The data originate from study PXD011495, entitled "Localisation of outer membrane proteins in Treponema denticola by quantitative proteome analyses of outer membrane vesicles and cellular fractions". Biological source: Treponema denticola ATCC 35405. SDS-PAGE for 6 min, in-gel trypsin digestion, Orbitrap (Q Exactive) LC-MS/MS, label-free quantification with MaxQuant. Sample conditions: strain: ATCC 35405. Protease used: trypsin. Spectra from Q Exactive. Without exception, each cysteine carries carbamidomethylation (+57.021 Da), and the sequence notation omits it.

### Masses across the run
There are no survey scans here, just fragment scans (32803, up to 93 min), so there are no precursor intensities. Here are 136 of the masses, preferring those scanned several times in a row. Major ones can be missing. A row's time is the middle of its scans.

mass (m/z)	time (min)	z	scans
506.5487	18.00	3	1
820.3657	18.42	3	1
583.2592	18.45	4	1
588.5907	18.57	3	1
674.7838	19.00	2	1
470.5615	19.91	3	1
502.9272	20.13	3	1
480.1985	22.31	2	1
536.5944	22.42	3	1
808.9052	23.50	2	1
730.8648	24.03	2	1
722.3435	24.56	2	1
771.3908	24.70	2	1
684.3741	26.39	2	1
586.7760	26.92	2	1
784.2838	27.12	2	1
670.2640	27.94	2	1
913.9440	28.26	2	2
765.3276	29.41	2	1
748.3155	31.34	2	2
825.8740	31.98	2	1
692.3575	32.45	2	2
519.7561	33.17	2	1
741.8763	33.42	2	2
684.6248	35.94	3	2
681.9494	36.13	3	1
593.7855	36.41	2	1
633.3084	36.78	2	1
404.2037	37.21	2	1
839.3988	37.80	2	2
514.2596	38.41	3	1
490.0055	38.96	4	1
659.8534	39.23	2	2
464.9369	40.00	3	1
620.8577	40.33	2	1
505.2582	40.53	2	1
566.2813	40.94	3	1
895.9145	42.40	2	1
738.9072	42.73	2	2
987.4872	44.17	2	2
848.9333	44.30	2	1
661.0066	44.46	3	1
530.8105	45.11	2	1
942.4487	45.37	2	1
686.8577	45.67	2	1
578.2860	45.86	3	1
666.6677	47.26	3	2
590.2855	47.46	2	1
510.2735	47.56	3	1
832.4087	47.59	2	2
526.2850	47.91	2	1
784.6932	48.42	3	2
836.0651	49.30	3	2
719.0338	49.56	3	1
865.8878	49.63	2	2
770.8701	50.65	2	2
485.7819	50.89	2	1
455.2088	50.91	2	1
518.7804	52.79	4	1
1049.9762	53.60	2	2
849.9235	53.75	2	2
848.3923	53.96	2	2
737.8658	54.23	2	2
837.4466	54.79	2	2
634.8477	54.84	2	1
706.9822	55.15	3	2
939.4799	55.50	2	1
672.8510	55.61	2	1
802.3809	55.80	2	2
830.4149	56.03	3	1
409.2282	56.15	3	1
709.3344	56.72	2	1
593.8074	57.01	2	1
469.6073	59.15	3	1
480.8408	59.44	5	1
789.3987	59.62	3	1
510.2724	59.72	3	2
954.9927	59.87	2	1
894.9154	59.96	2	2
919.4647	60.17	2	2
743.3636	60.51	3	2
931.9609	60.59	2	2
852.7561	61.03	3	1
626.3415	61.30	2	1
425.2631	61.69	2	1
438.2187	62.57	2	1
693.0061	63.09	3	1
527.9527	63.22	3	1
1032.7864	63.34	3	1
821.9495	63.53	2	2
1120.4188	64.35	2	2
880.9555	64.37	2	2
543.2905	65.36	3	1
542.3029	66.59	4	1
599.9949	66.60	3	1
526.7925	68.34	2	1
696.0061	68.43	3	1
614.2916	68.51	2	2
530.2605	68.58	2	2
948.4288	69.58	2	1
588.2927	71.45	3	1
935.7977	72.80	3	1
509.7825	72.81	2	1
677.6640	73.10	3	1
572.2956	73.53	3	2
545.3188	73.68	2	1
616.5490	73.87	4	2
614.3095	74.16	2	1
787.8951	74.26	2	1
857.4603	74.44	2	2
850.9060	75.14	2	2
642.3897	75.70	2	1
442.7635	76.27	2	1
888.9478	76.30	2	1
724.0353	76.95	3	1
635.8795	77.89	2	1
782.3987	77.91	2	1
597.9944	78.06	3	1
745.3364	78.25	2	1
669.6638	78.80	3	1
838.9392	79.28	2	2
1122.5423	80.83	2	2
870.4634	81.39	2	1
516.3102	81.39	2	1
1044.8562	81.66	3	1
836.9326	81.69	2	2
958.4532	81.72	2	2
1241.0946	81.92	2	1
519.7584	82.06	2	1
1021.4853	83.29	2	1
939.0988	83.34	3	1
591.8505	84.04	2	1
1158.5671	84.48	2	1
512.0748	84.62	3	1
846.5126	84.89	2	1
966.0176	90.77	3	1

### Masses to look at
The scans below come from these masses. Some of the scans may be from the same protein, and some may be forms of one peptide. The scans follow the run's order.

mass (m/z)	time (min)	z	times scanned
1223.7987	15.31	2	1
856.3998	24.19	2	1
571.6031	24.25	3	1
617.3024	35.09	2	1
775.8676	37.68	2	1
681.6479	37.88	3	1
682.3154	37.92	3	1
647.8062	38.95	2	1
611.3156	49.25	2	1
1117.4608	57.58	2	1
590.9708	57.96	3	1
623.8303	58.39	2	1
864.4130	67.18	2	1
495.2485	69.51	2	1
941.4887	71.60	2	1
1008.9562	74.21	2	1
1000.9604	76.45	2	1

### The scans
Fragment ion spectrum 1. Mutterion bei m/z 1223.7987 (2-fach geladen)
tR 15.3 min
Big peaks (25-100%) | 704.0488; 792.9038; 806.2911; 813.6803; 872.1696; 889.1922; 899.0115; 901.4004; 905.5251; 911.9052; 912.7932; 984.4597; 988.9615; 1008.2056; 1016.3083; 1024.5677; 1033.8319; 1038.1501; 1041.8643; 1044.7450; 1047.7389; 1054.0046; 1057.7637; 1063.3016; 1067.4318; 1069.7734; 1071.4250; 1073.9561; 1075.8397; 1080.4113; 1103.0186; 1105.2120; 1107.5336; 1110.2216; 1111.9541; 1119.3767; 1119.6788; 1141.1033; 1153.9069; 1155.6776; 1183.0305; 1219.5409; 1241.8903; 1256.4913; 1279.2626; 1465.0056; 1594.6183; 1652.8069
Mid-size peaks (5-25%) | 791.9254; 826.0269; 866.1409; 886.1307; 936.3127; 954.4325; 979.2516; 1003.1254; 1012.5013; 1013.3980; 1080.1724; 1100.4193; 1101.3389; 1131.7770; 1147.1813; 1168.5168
Proposed peptide: none found

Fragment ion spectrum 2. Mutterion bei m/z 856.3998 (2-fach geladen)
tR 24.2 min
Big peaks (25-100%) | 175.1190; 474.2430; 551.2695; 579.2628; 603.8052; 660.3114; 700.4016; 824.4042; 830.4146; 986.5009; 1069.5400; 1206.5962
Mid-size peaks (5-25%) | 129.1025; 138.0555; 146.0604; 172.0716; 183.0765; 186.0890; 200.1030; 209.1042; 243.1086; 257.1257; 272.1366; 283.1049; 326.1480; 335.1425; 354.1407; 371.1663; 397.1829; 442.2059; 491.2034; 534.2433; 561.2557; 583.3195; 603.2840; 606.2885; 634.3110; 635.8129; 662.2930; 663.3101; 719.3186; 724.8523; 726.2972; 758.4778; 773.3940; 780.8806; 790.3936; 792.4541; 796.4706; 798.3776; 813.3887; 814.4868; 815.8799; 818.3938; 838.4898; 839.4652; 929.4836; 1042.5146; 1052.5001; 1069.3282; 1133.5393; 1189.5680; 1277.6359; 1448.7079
Proposed peptide: AQGNAHM(ox)GVGIGEGQNR - 99%
From: Cell division protein FtsZ (ftsZ, Q73NE9)
Assignments: 1069.5400 (y11-CH4SO), 986.5009 (y10), 830.4146 (y8), 660.3114 (y6), 474.2430 (y4), 1206.5962 (y12-CH4SO), 551.2695 (a6), 824.4042 (prec-CH4SO(2+)), 603.8052 (y12-CH4SO(2+)), 175.1190 (y1), 579.2628 (b6), 200.1030 (b2), 929.4836 (y9), 371.1663 (b4), 773.3940 (y7), 1133.5393 (y11), 209.1042 (internal AH), 635.8129 (y12(2+)), 442.2059 (b5), 1277.6359 (y13-CH4SO), 183.0765 (b2-NH3), 1448.7079 (y15-CH4SO), 1052.5001 (b11), 818.3938 (b9-CH4SO), 354.1407 (b4-NH3), 243.1086 (internal QN), 726.2972 (b7), 272.1366 (y2-NH3), 719.3186 (b8-CH4SO), 561.2557 (b6-H2O), 257.1257 (b3), 603.2840 (y5), 186.0890 (internal QG), 813.3887 (y8-NH3), 172.0716 (internal GN)

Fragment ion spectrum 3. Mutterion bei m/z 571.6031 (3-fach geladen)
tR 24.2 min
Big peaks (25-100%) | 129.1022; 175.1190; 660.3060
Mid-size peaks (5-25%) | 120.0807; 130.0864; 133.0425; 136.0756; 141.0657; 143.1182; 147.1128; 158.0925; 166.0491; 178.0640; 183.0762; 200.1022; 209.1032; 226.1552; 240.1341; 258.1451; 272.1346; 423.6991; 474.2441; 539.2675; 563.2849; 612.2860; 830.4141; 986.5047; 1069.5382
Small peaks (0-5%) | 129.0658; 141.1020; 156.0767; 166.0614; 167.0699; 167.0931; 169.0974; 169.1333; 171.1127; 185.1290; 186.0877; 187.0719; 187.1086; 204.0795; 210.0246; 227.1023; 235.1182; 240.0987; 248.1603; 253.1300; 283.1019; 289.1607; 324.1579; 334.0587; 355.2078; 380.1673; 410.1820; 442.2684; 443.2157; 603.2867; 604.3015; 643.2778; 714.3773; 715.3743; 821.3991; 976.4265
Proposed peptide: AQGNAHM(ox)GVGIGEGQNR with an M+1 precursor - 95%
From: Cell division protein FtsZ (ftsZ, Q73NE9)
Assignments: 175.1190 (y1), 660.3060 (y6), 474.2441 (y4), 830.4141 (y8), 986.5047 (y10), 183.0762 (b2-NH3), 200.1022 (b2), 1069.5382 (y11-CH4SO), 158.0925 (y1-NH3), 272.1346 (y2-NH3), 603.2867 (y5), 643.2778 (y6-NH3), 380.1673 (internal GNAH), 289.1607 (y2), 240.0987 (b3-NH3)

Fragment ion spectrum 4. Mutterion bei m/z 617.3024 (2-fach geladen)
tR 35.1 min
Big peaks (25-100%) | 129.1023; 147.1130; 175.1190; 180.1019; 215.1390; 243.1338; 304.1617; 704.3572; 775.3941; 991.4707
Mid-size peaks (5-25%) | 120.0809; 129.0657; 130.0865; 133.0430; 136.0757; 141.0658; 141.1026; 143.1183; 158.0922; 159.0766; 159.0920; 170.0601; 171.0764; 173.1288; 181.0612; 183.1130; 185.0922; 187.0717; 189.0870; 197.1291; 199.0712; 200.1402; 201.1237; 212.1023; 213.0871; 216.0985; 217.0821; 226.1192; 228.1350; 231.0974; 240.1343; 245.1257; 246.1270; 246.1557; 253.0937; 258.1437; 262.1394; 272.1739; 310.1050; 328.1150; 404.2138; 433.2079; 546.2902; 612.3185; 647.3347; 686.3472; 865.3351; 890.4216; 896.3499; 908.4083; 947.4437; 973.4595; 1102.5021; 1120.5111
Proposed peptide: IETDAGTIEER - 99%
From: Lipoprotein, putative (TDE_1129, Q73NM3)
Assignments: 215.1390 (a2), 175.1190 (y1), 775.3941 (y7), 243.1338 (b2), 991.4707 (y9), 704.3572 (y6), 304.1617 (y2), 890.4216 (y8), 158.0922 (y1-NH3), 217.0821 (internal TD), 1120.5111 (y10), 546.2902 (y4), 647.3347 (y5), 433.2079 (y3), 1102.5021 (y10-H2O), 213.0871 (internal ET-H2O), 199.0712 (internal TD-H2O), 973.4595 (y9-H2O), 159.0766 (internal GT), 231.0974 (internal ET), 129.0657 (internal AG), 187.0717 (internal DA), 189.0870 (internal TD-CO), 141.0658 (internal GT-H2O), 686.3472 (y6-H2O)

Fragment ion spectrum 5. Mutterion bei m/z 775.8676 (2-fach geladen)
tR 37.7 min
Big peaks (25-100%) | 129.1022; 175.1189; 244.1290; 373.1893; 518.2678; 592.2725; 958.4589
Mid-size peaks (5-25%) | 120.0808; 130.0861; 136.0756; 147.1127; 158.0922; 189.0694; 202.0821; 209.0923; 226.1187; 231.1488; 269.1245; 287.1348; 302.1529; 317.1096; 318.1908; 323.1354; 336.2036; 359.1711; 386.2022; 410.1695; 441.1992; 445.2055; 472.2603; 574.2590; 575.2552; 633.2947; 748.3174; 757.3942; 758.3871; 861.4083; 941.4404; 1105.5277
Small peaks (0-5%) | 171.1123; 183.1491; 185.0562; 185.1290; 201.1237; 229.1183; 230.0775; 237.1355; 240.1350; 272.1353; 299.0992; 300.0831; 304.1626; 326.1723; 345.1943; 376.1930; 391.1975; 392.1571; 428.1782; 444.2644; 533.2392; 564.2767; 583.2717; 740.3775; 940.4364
Proposed peptide: SNDKFPIDDAASNR with an M+1 precursor - 99%
From: Cell division protein FtsZ (ftsZ, Q73NE9)
Assignments: 958.4589 (y9), 175.1189 (y1), 518.2678 (y5), 592.2725 (b5), 244.1290 (internal DK), 633.2947 (y6), 1105.5277 (y10), 202.0821 (b2), 574.2590 (b5-H2O), 317.1096 (b3), 748.3174 (y7), 158.0922 (y1-NH3), 941.4404 (y9-NH3), 861.4083 (y8), 445.2055 (b4), 120.0808 (Imm-F), 359.1711 (y3-NH3), 441.1992 (internal PIDD), 564.2767 (a5), 185.0562 (b2-NH3), 229.1183 (internal ID), 299.0992 (b3-H2O), 272.1353 (y2-NH3), 300.0831 (b3-NH3), 428.1782 (b4-NH3), 583.2717 (internal PIDDAA), 391.1975 (internal DKF), 326.1723 (internal PID), 230.0775 (internal ND), 201.1237 (internal ID-CO), 376.1930 (y3)

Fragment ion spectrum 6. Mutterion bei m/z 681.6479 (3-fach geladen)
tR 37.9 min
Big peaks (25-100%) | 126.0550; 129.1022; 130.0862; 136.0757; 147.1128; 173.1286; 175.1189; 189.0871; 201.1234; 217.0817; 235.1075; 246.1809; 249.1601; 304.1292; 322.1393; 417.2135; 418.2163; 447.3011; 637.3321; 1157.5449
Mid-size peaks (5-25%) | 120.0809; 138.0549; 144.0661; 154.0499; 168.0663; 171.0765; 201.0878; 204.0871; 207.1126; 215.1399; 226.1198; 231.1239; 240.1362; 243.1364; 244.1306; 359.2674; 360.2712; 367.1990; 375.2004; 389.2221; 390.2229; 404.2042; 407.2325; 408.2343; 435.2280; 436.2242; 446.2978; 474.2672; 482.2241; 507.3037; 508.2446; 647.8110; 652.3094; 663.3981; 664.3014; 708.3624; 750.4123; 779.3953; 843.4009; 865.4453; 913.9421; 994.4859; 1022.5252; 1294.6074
Proposed peptide: SETSSEKHYEDIYVAER - 99%
From: Cell division protein FtsZ (ftsZ, Q73NE9)
Assignments: 136.0757 (Imm-Y), 189.0871 (a2), 217.0817 (b2), 175.1189 (y1), 1157.5449 (y9), 637.3321 (y5), 750.4123 (y6), 994.4859 (y8), 1294.6074 (y10), 865.4453 (y7), 474.2672 (y4), 367.1990 (y6-NH3(2+)), 375.2004 (y3), 647.8110 (y10(2+)), 913.9421 (y15(2+))

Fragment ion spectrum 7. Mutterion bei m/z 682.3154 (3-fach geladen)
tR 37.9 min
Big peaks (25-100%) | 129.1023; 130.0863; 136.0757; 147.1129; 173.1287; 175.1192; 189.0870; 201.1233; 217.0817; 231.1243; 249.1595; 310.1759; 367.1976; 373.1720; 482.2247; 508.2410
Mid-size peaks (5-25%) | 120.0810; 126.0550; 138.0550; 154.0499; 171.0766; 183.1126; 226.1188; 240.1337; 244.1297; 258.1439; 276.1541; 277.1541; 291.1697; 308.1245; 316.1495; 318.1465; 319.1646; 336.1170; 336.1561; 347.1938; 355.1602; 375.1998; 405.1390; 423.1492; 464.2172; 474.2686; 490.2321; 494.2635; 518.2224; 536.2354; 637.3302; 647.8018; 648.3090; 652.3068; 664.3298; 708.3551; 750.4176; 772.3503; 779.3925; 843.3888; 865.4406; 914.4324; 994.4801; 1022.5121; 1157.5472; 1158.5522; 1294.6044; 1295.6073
Proposed peptide: SETSSEKHYEDIYVAER with an M+2 precursor - 99%
From: Cell division protein FtsZ (ftsZ, Q73NE9)
Assignments: 367.1976 (y6-NH3(2+)), 136.0757 (Imm-Y), 189.0870 (a2), 217.0817 (b2), 175.1192 (y1), 637.3302 (y5), 1158.5522 (y9 isotope), 1157.5472 (y9), 319.1646 (y5(2+)), 1295.6073 (y10 isotope), 474.2686 (y4), 994.4801 (y8), 750.4176 (y6), 648.3090 (y10(2+) isotope), 375.1998 (y3), 1294.6044 (y10), 865.4406 (y7), 647.8018 (y10(2+))

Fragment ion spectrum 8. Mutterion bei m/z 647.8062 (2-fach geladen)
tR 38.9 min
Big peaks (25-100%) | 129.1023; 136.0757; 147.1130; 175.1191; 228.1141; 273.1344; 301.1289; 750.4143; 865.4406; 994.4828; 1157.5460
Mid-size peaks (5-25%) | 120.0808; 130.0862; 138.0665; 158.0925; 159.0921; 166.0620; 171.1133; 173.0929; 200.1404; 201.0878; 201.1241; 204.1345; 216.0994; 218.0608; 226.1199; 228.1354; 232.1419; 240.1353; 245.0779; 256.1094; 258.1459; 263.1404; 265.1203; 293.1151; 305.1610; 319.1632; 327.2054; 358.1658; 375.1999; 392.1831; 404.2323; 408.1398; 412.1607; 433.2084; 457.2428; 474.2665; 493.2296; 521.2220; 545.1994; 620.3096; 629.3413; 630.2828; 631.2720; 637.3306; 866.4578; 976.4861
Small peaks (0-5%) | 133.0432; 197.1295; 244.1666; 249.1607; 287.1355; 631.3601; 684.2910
Against scan 6, this peptide measures about 748.32 Da lighter. Recurring here: that scan's y1, y3, y4, y5, y6, y7, y8 and y9.
Proposed peptide: HYEDIYVAER - 99%
From: Cell division protein FtsZ (ftsZ, Q73NE9)
Assignments: 273.1344 (a2), 175.1191 (y1), 1157.5460 (y9), 994.4828 (y8), 136.0757 (Imm-Y), 301.1289 (b2), 750.4143 (y6), 865.4406 (y7), 412.1607 (b3-H2O), 637.3306 (y5), 408.1398 (internal YED), 158.0925 (y1-NH3), 375.1999 (y3), 474.2665 (y4), 521.2220 (internal YEDI), 545.1994 (b4), 457.2428 (y4-NH3), 620.3096 (y5-NH3), 245.0779 (internal ED), 171.1133 (internal VA), 201.0878 (internal AE), 265.1203 (internal YE-CO), 392.1831 (internal DIY), 263.1404 (internal YV), 173.0929 (internal AE-CO), 293.1151 (internal YE), 287.1355 (y2-NH3)

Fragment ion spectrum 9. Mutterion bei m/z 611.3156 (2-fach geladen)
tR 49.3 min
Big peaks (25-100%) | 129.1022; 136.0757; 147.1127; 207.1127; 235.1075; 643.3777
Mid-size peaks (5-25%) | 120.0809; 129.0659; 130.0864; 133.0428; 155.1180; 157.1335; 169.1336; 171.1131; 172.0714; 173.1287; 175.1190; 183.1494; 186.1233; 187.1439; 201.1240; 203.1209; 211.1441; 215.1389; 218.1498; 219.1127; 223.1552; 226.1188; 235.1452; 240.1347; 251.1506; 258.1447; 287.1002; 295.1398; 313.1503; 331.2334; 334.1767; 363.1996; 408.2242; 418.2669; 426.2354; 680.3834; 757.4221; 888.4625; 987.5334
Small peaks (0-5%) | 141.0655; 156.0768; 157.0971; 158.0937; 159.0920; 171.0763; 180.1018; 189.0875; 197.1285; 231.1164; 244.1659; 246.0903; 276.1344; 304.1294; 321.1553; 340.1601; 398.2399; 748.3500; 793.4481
Proposed peptide: AYVMNPQSIAK - 99%
From: Uncharacterized protein (TDE_1389, Q73MW7)
Assignments: 136.0757 (Imm-Y), 207.1127 (a2), 129.1022 (y1-H2O), 235.1075 (b2), 643.3777 (y6), 147.1127 (y1), 130.0864 (y1-NH3), 226.1188 (internal PQ), 313.1503 (internal PQS), 334.1767 (b3), 218.1498 (y2), 757.4221 (y7), 418.2669 (y4), 295.1398 (internal PQS-H2O), 888.4625 (y8), 203.1209 (internal VM-CO), 201.1240 (y2-NH3), 331.2334 (y3), 426.2354 (internal PQSI), 987.5334 (y9), 246.0903 (internal MN), 231.1164 (internal VM), 340.1601 (internal NPQ)

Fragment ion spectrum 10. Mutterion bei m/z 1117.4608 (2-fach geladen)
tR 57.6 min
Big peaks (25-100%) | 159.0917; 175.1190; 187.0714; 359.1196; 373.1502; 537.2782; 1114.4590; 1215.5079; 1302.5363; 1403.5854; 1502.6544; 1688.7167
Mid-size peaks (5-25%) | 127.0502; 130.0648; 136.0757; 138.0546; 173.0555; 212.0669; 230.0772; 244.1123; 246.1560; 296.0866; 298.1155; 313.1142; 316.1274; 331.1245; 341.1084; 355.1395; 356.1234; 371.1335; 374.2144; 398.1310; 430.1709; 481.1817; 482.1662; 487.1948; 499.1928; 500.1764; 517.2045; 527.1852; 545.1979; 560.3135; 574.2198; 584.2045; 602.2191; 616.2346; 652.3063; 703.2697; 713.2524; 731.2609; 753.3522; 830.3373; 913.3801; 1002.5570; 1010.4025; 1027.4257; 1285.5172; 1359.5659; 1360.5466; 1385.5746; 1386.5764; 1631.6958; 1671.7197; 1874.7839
Proposed peptide: unidentified

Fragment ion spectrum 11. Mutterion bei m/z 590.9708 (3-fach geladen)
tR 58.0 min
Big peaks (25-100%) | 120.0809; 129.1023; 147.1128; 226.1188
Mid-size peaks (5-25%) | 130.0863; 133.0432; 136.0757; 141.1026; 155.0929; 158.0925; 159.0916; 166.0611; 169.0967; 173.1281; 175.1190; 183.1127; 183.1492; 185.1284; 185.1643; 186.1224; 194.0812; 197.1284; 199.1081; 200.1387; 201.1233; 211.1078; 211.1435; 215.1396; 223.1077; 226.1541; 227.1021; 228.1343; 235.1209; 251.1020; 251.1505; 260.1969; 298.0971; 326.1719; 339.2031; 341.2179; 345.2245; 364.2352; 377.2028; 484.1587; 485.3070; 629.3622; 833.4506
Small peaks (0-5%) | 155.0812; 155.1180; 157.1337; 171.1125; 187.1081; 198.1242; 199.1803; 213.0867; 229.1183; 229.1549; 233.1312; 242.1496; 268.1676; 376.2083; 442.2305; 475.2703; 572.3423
Proposed peptide: VQLIHCADGFGSPQLK with an M+1 precursor - 99%
From: Conserved domain protein (TDE_0202, Q73R89)
Assignments: 129.1023 (y1-H2O), 120.0809 (Imm-F), 147.1128 (y1), 485.3070 (y4), 130.0863 (y1-NH3), 228.1343 (b2), 260.1969 (y2), 629.3622 (y6), 211.1078 (b2-NH3), 339.2031 (internal PQL), 200.1387 (a2), 364.2352 (internal LIH), 133.0432 (Imm-C(cam)), 484.1587 (internal HCAD), 833.4506 (y8), 341.2179 (b3), 572.3423 (y5)

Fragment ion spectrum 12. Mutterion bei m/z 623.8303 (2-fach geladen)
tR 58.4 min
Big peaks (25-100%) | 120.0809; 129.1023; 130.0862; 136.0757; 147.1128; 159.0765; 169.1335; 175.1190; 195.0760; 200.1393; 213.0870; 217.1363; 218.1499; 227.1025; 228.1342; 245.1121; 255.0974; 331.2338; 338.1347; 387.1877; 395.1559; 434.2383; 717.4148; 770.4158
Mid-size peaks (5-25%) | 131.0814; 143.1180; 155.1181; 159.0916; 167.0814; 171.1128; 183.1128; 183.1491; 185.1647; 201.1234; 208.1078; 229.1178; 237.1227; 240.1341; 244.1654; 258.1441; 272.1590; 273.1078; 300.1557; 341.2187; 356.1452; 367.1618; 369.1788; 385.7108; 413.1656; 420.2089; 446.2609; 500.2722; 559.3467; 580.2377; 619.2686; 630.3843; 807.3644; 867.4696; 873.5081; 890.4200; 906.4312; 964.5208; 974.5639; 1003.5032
Proposed peptide: NLLVNICGSEK - 75%; alternatively something else - 25%
From: Cell division protein FtsZ (ftsZ, Q73NE9), if the peptide is right
Assignments: 129.1023 (y1-H2O), 200.1393 (a2), 147.1128 (y1), 130.0862 (y1-NH3), 228.1342 (b2), 341.2187 (b3), 580.2377 (y5), 258.1441 (y2-H2O), 807.3644 (y7), 906.4312 (y8), 420.2089 (y4)

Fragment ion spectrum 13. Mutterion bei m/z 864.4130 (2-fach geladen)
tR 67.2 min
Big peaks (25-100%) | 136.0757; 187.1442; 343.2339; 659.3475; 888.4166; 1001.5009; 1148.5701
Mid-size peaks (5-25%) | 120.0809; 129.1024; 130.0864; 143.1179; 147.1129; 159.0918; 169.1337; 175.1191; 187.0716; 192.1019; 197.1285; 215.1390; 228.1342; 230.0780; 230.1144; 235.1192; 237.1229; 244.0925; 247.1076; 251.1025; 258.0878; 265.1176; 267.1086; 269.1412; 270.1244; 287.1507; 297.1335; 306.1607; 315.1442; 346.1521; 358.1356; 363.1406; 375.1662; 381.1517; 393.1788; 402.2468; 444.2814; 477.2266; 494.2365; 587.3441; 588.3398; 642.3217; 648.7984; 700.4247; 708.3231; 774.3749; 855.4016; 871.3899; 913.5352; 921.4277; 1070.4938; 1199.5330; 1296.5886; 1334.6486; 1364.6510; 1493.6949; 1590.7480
Proposed peptide: YTQWFINDQENIR with an M+1 precursor - 99%
From: Uncharacterized protein (TDE_1389, Q73MW7)
Assignments: 136.0757 (Imm-Y), 1148.5701 (y9), 659.3475 (y5), 888.4166 (y7), 1001.5009 (y8), 1334.6486 (y10), 120.0809 (Imm-F), 175.1191 (y1), 247.1076 (b2-H2O), 375.1662 (b3-H2O), 855.4016 (prec-NH3(2+)), 402.2468 (y3), 774.3749 (y6), 159.0918 (Imm-W), 230.1144 (internal TQ), 237.1229 (a2), 244.0925 (internal DQ), 265.1176 (b2), 871.3899 (y7-NH3), 393.1788 (b3), 287.1507 (internal QW-CO), 228.1342 (internal IN), 230.0780 (internal ND), 642.3217 (y5-NH3), 315.1442 (internal QW), 358.1356 (internal NDQ)

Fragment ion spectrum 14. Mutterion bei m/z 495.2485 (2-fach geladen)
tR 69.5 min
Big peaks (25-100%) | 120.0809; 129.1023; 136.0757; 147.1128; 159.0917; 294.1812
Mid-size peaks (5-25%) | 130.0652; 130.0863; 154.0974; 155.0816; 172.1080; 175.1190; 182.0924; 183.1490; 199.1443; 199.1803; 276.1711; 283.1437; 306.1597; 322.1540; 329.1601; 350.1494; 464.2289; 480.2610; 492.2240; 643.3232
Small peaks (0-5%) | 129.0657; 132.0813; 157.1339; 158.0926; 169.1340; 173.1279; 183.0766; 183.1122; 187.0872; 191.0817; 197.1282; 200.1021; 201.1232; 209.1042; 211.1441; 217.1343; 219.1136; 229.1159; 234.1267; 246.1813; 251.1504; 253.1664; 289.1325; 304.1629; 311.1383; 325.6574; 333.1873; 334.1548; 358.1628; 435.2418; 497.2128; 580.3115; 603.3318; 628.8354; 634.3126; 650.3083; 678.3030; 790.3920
Proposed peptide: QAFYWFK - 99%
From: Sel1 repeat family protein (TDE_1171, Q73NI1)
Assignments: 120.0809 (Imm-F), 136.0757 (Imm-Y), 129.1023 (y1-H2O), 147.1128 (y1), 294.1812 (y2), 159.0917 (Imm-W), 130.0863 (y1-NH3), 182.0924 (b2-H2O), 492.2240 (b4-H2O), 329.1601 (b3-H2O), 480.2610 (y3), 283.1437 (internal FY-CO), 350.1494 (internal YW), 306.1597 (internal WF-CO), 643.3232 (y4), 172.1080 (a2), 322.1540 (internal YW-CO), 276.1711 (y2-H2O), 311.1383 (internal FY), 183.0766 (b2-NH3), 790.3920 (y5), 200.1021 (b2), 219.1136 (internal AF), 334.1548 (internal WF), 678.3030 (b5-H2O)

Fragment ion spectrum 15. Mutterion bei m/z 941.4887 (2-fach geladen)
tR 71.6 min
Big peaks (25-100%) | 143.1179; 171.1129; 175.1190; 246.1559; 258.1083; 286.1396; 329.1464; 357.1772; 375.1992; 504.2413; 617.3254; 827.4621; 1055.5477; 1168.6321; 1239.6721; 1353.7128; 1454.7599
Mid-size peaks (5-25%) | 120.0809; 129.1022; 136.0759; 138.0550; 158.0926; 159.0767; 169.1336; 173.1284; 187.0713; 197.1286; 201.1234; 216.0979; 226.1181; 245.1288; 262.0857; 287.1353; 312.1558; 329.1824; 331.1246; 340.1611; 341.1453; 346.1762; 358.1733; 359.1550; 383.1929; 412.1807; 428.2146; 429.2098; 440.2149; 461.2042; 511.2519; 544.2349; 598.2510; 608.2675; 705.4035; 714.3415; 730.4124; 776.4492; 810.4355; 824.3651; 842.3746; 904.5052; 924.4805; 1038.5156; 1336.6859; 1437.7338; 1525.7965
Proposed peptide: AVDAATNALNNPLLEEAR - 99%
From: Cell division protein FtsZ (ftsZ, Q73NE9)
Assignments: 827.4621 (y7), 1055.5477 (y9), 1168.6321 (y10), 286.1396 (b3), 1454.7599 (y13), 1353.7128 (y12), 1239.6721 (y11), 246.1559 (y2), 175.1190 (y1), 504.2413 (y4), 143.1179 (a2), 258.1083 (internal DAA), 375.1992 (y3), 357.1772 (b4), 171.1129 (b2), 617.3254 (y5), 1525.7965 (y14), 187.0713 (internal DA), 287.1353 (internal ATN), 1038.5156 (y9-NH3), 714.3415 (b8), 358.1733 (y3-NH3), 329.1824 (a4), 1336.6859 (y12-NH3), 216.0979 (internal TN), 810.4355 (y7-NH3), 428.2146 (b5), 158.0926 (y1-NH3), 1437.7338 (y13-NH3), 924.4805 (y8-NH3), 511.2519 (b6-H2O), 730.4124 (y6), 359.1550 (internal DAAT), 159.0767 (internal DA-CO)

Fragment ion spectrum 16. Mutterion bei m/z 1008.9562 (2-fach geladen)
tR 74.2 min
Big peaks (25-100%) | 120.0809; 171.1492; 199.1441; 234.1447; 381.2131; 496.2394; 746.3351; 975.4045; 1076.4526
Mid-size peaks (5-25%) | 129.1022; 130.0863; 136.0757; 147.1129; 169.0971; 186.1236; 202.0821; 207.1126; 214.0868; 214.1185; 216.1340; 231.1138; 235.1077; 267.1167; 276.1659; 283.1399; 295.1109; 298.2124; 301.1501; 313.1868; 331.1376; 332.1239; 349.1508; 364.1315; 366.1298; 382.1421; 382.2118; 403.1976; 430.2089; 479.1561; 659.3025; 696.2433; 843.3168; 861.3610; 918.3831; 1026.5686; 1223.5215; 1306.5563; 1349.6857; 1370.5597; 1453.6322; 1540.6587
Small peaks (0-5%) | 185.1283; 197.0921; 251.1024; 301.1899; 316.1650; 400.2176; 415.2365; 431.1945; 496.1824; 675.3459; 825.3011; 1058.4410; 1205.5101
Proposed peptide: no reliable match

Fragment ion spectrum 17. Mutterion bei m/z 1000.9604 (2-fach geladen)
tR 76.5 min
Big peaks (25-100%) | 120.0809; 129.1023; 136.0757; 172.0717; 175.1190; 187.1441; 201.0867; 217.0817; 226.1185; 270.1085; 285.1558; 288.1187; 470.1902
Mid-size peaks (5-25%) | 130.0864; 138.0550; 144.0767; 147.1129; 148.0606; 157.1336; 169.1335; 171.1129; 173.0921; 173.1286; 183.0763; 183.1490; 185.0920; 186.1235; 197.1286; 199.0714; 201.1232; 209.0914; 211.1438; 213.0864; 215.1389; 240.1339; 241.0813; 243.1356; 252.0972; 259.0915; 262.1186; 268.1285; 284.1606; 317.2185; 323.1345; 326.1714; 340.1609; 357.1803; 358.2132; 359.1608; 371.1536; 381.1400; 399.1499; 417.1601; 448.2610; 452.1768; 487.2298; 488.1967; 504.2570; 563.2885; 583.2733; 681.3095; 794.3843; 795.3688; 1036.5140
Proposed peptide: EASEAIETIFNNKFEEE with an M+1 precursor - 85%; alternatively something else - 15%
From: Phosphocarrier protein HPr (ptsH, Q73N61)
Assignments: 288.1187 (b3), 120.0809 (Imm-F), 270.1085 (b3-H2O), 470.1902 (b5-H2O), 201.0867 (b2), 259.0915 (y2-H2O), 399.1499 (b4-H2O), 488.1967 (b5), 173.0921 (a2), 183.0763 (b2-H2O), 681.3095 (y5), 504.2570 (internal FNNK), 148.0606 (y1), 583.2733 (b6-H2O), 417.1601 (b4)

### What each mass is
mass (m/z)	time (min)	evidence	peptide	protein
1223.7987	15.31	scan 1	unassigned	-
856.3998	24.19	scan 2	AQGNAHM(ox)GVGIGEGQNR	ftsZ
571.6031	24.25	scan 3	AQGNAHM(ox)GVGIGEGQNR with an M+1 precursor	ftsZ
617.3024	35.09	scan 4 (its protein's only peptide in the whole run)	IETDAGTIEER	Lipoprotein, putative (Q73NM3) (rests on one peptide)
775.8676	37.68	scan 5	SNDKFPIDDAASNR with an M+1 precursor	ftsZ
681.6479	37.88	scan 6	SETSSEKHYEDIYVAER	ftsZ
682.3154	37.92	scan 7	SETSSEKHYEDIYVAER with an M+2 precursor	ftsZ
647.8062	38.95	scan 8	HYEDIYVAER	ftsZ
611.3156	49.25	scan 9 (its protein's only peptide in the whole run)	AYVMNPQSIAK	Uncharacterized protein (Q73MW7) (rests on one peptide)
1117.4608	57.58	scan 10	unassigned	-
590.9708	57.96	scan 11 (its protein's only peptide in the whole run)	VQLIHCADGFGSPQLK with an M+1 precursor	Conserved domain protein (Q73R89) (rests on one peptide)
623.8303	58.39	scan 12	NLLVNICGSEK (uncertain)	ftsZ, if the peptide is right
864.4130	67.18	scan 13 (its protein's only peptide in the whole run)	YTQWFINDQENIR with an M+1 precursor	Uncharacterized protein (Q73MW7) (rests on one peptide)
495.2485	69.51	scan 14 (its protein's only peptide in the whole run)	QAFYWFK	Sel1 repeat family protein (Q73NI1) (rests on one peptide)
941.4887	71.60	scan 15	AVDAATNALNNPLLEEAR	ftsZ
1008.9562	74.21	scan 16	unassigned	-
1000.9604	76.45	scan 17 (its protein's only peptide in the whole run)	EASEAIETIFNNKFEEE with an M+1 precursor	ptsH (rests on one peptide)

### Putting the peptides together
- Scans 2, 3, 5, 6, 7, 8 and 15: 5 peptides of Cell division protein FtsZ (ftsZ, Q73NE9). These scans cover residues 229-263, 327-340 and 383-399 of its 427 residues. Scan 12 may belong here too.
- Scans 9 and 13: 2 peptides of Uncharacterized protein (TDE_1389, Q73MW7). These scans cover residues 96-108 and 282-292 of its 485 residues.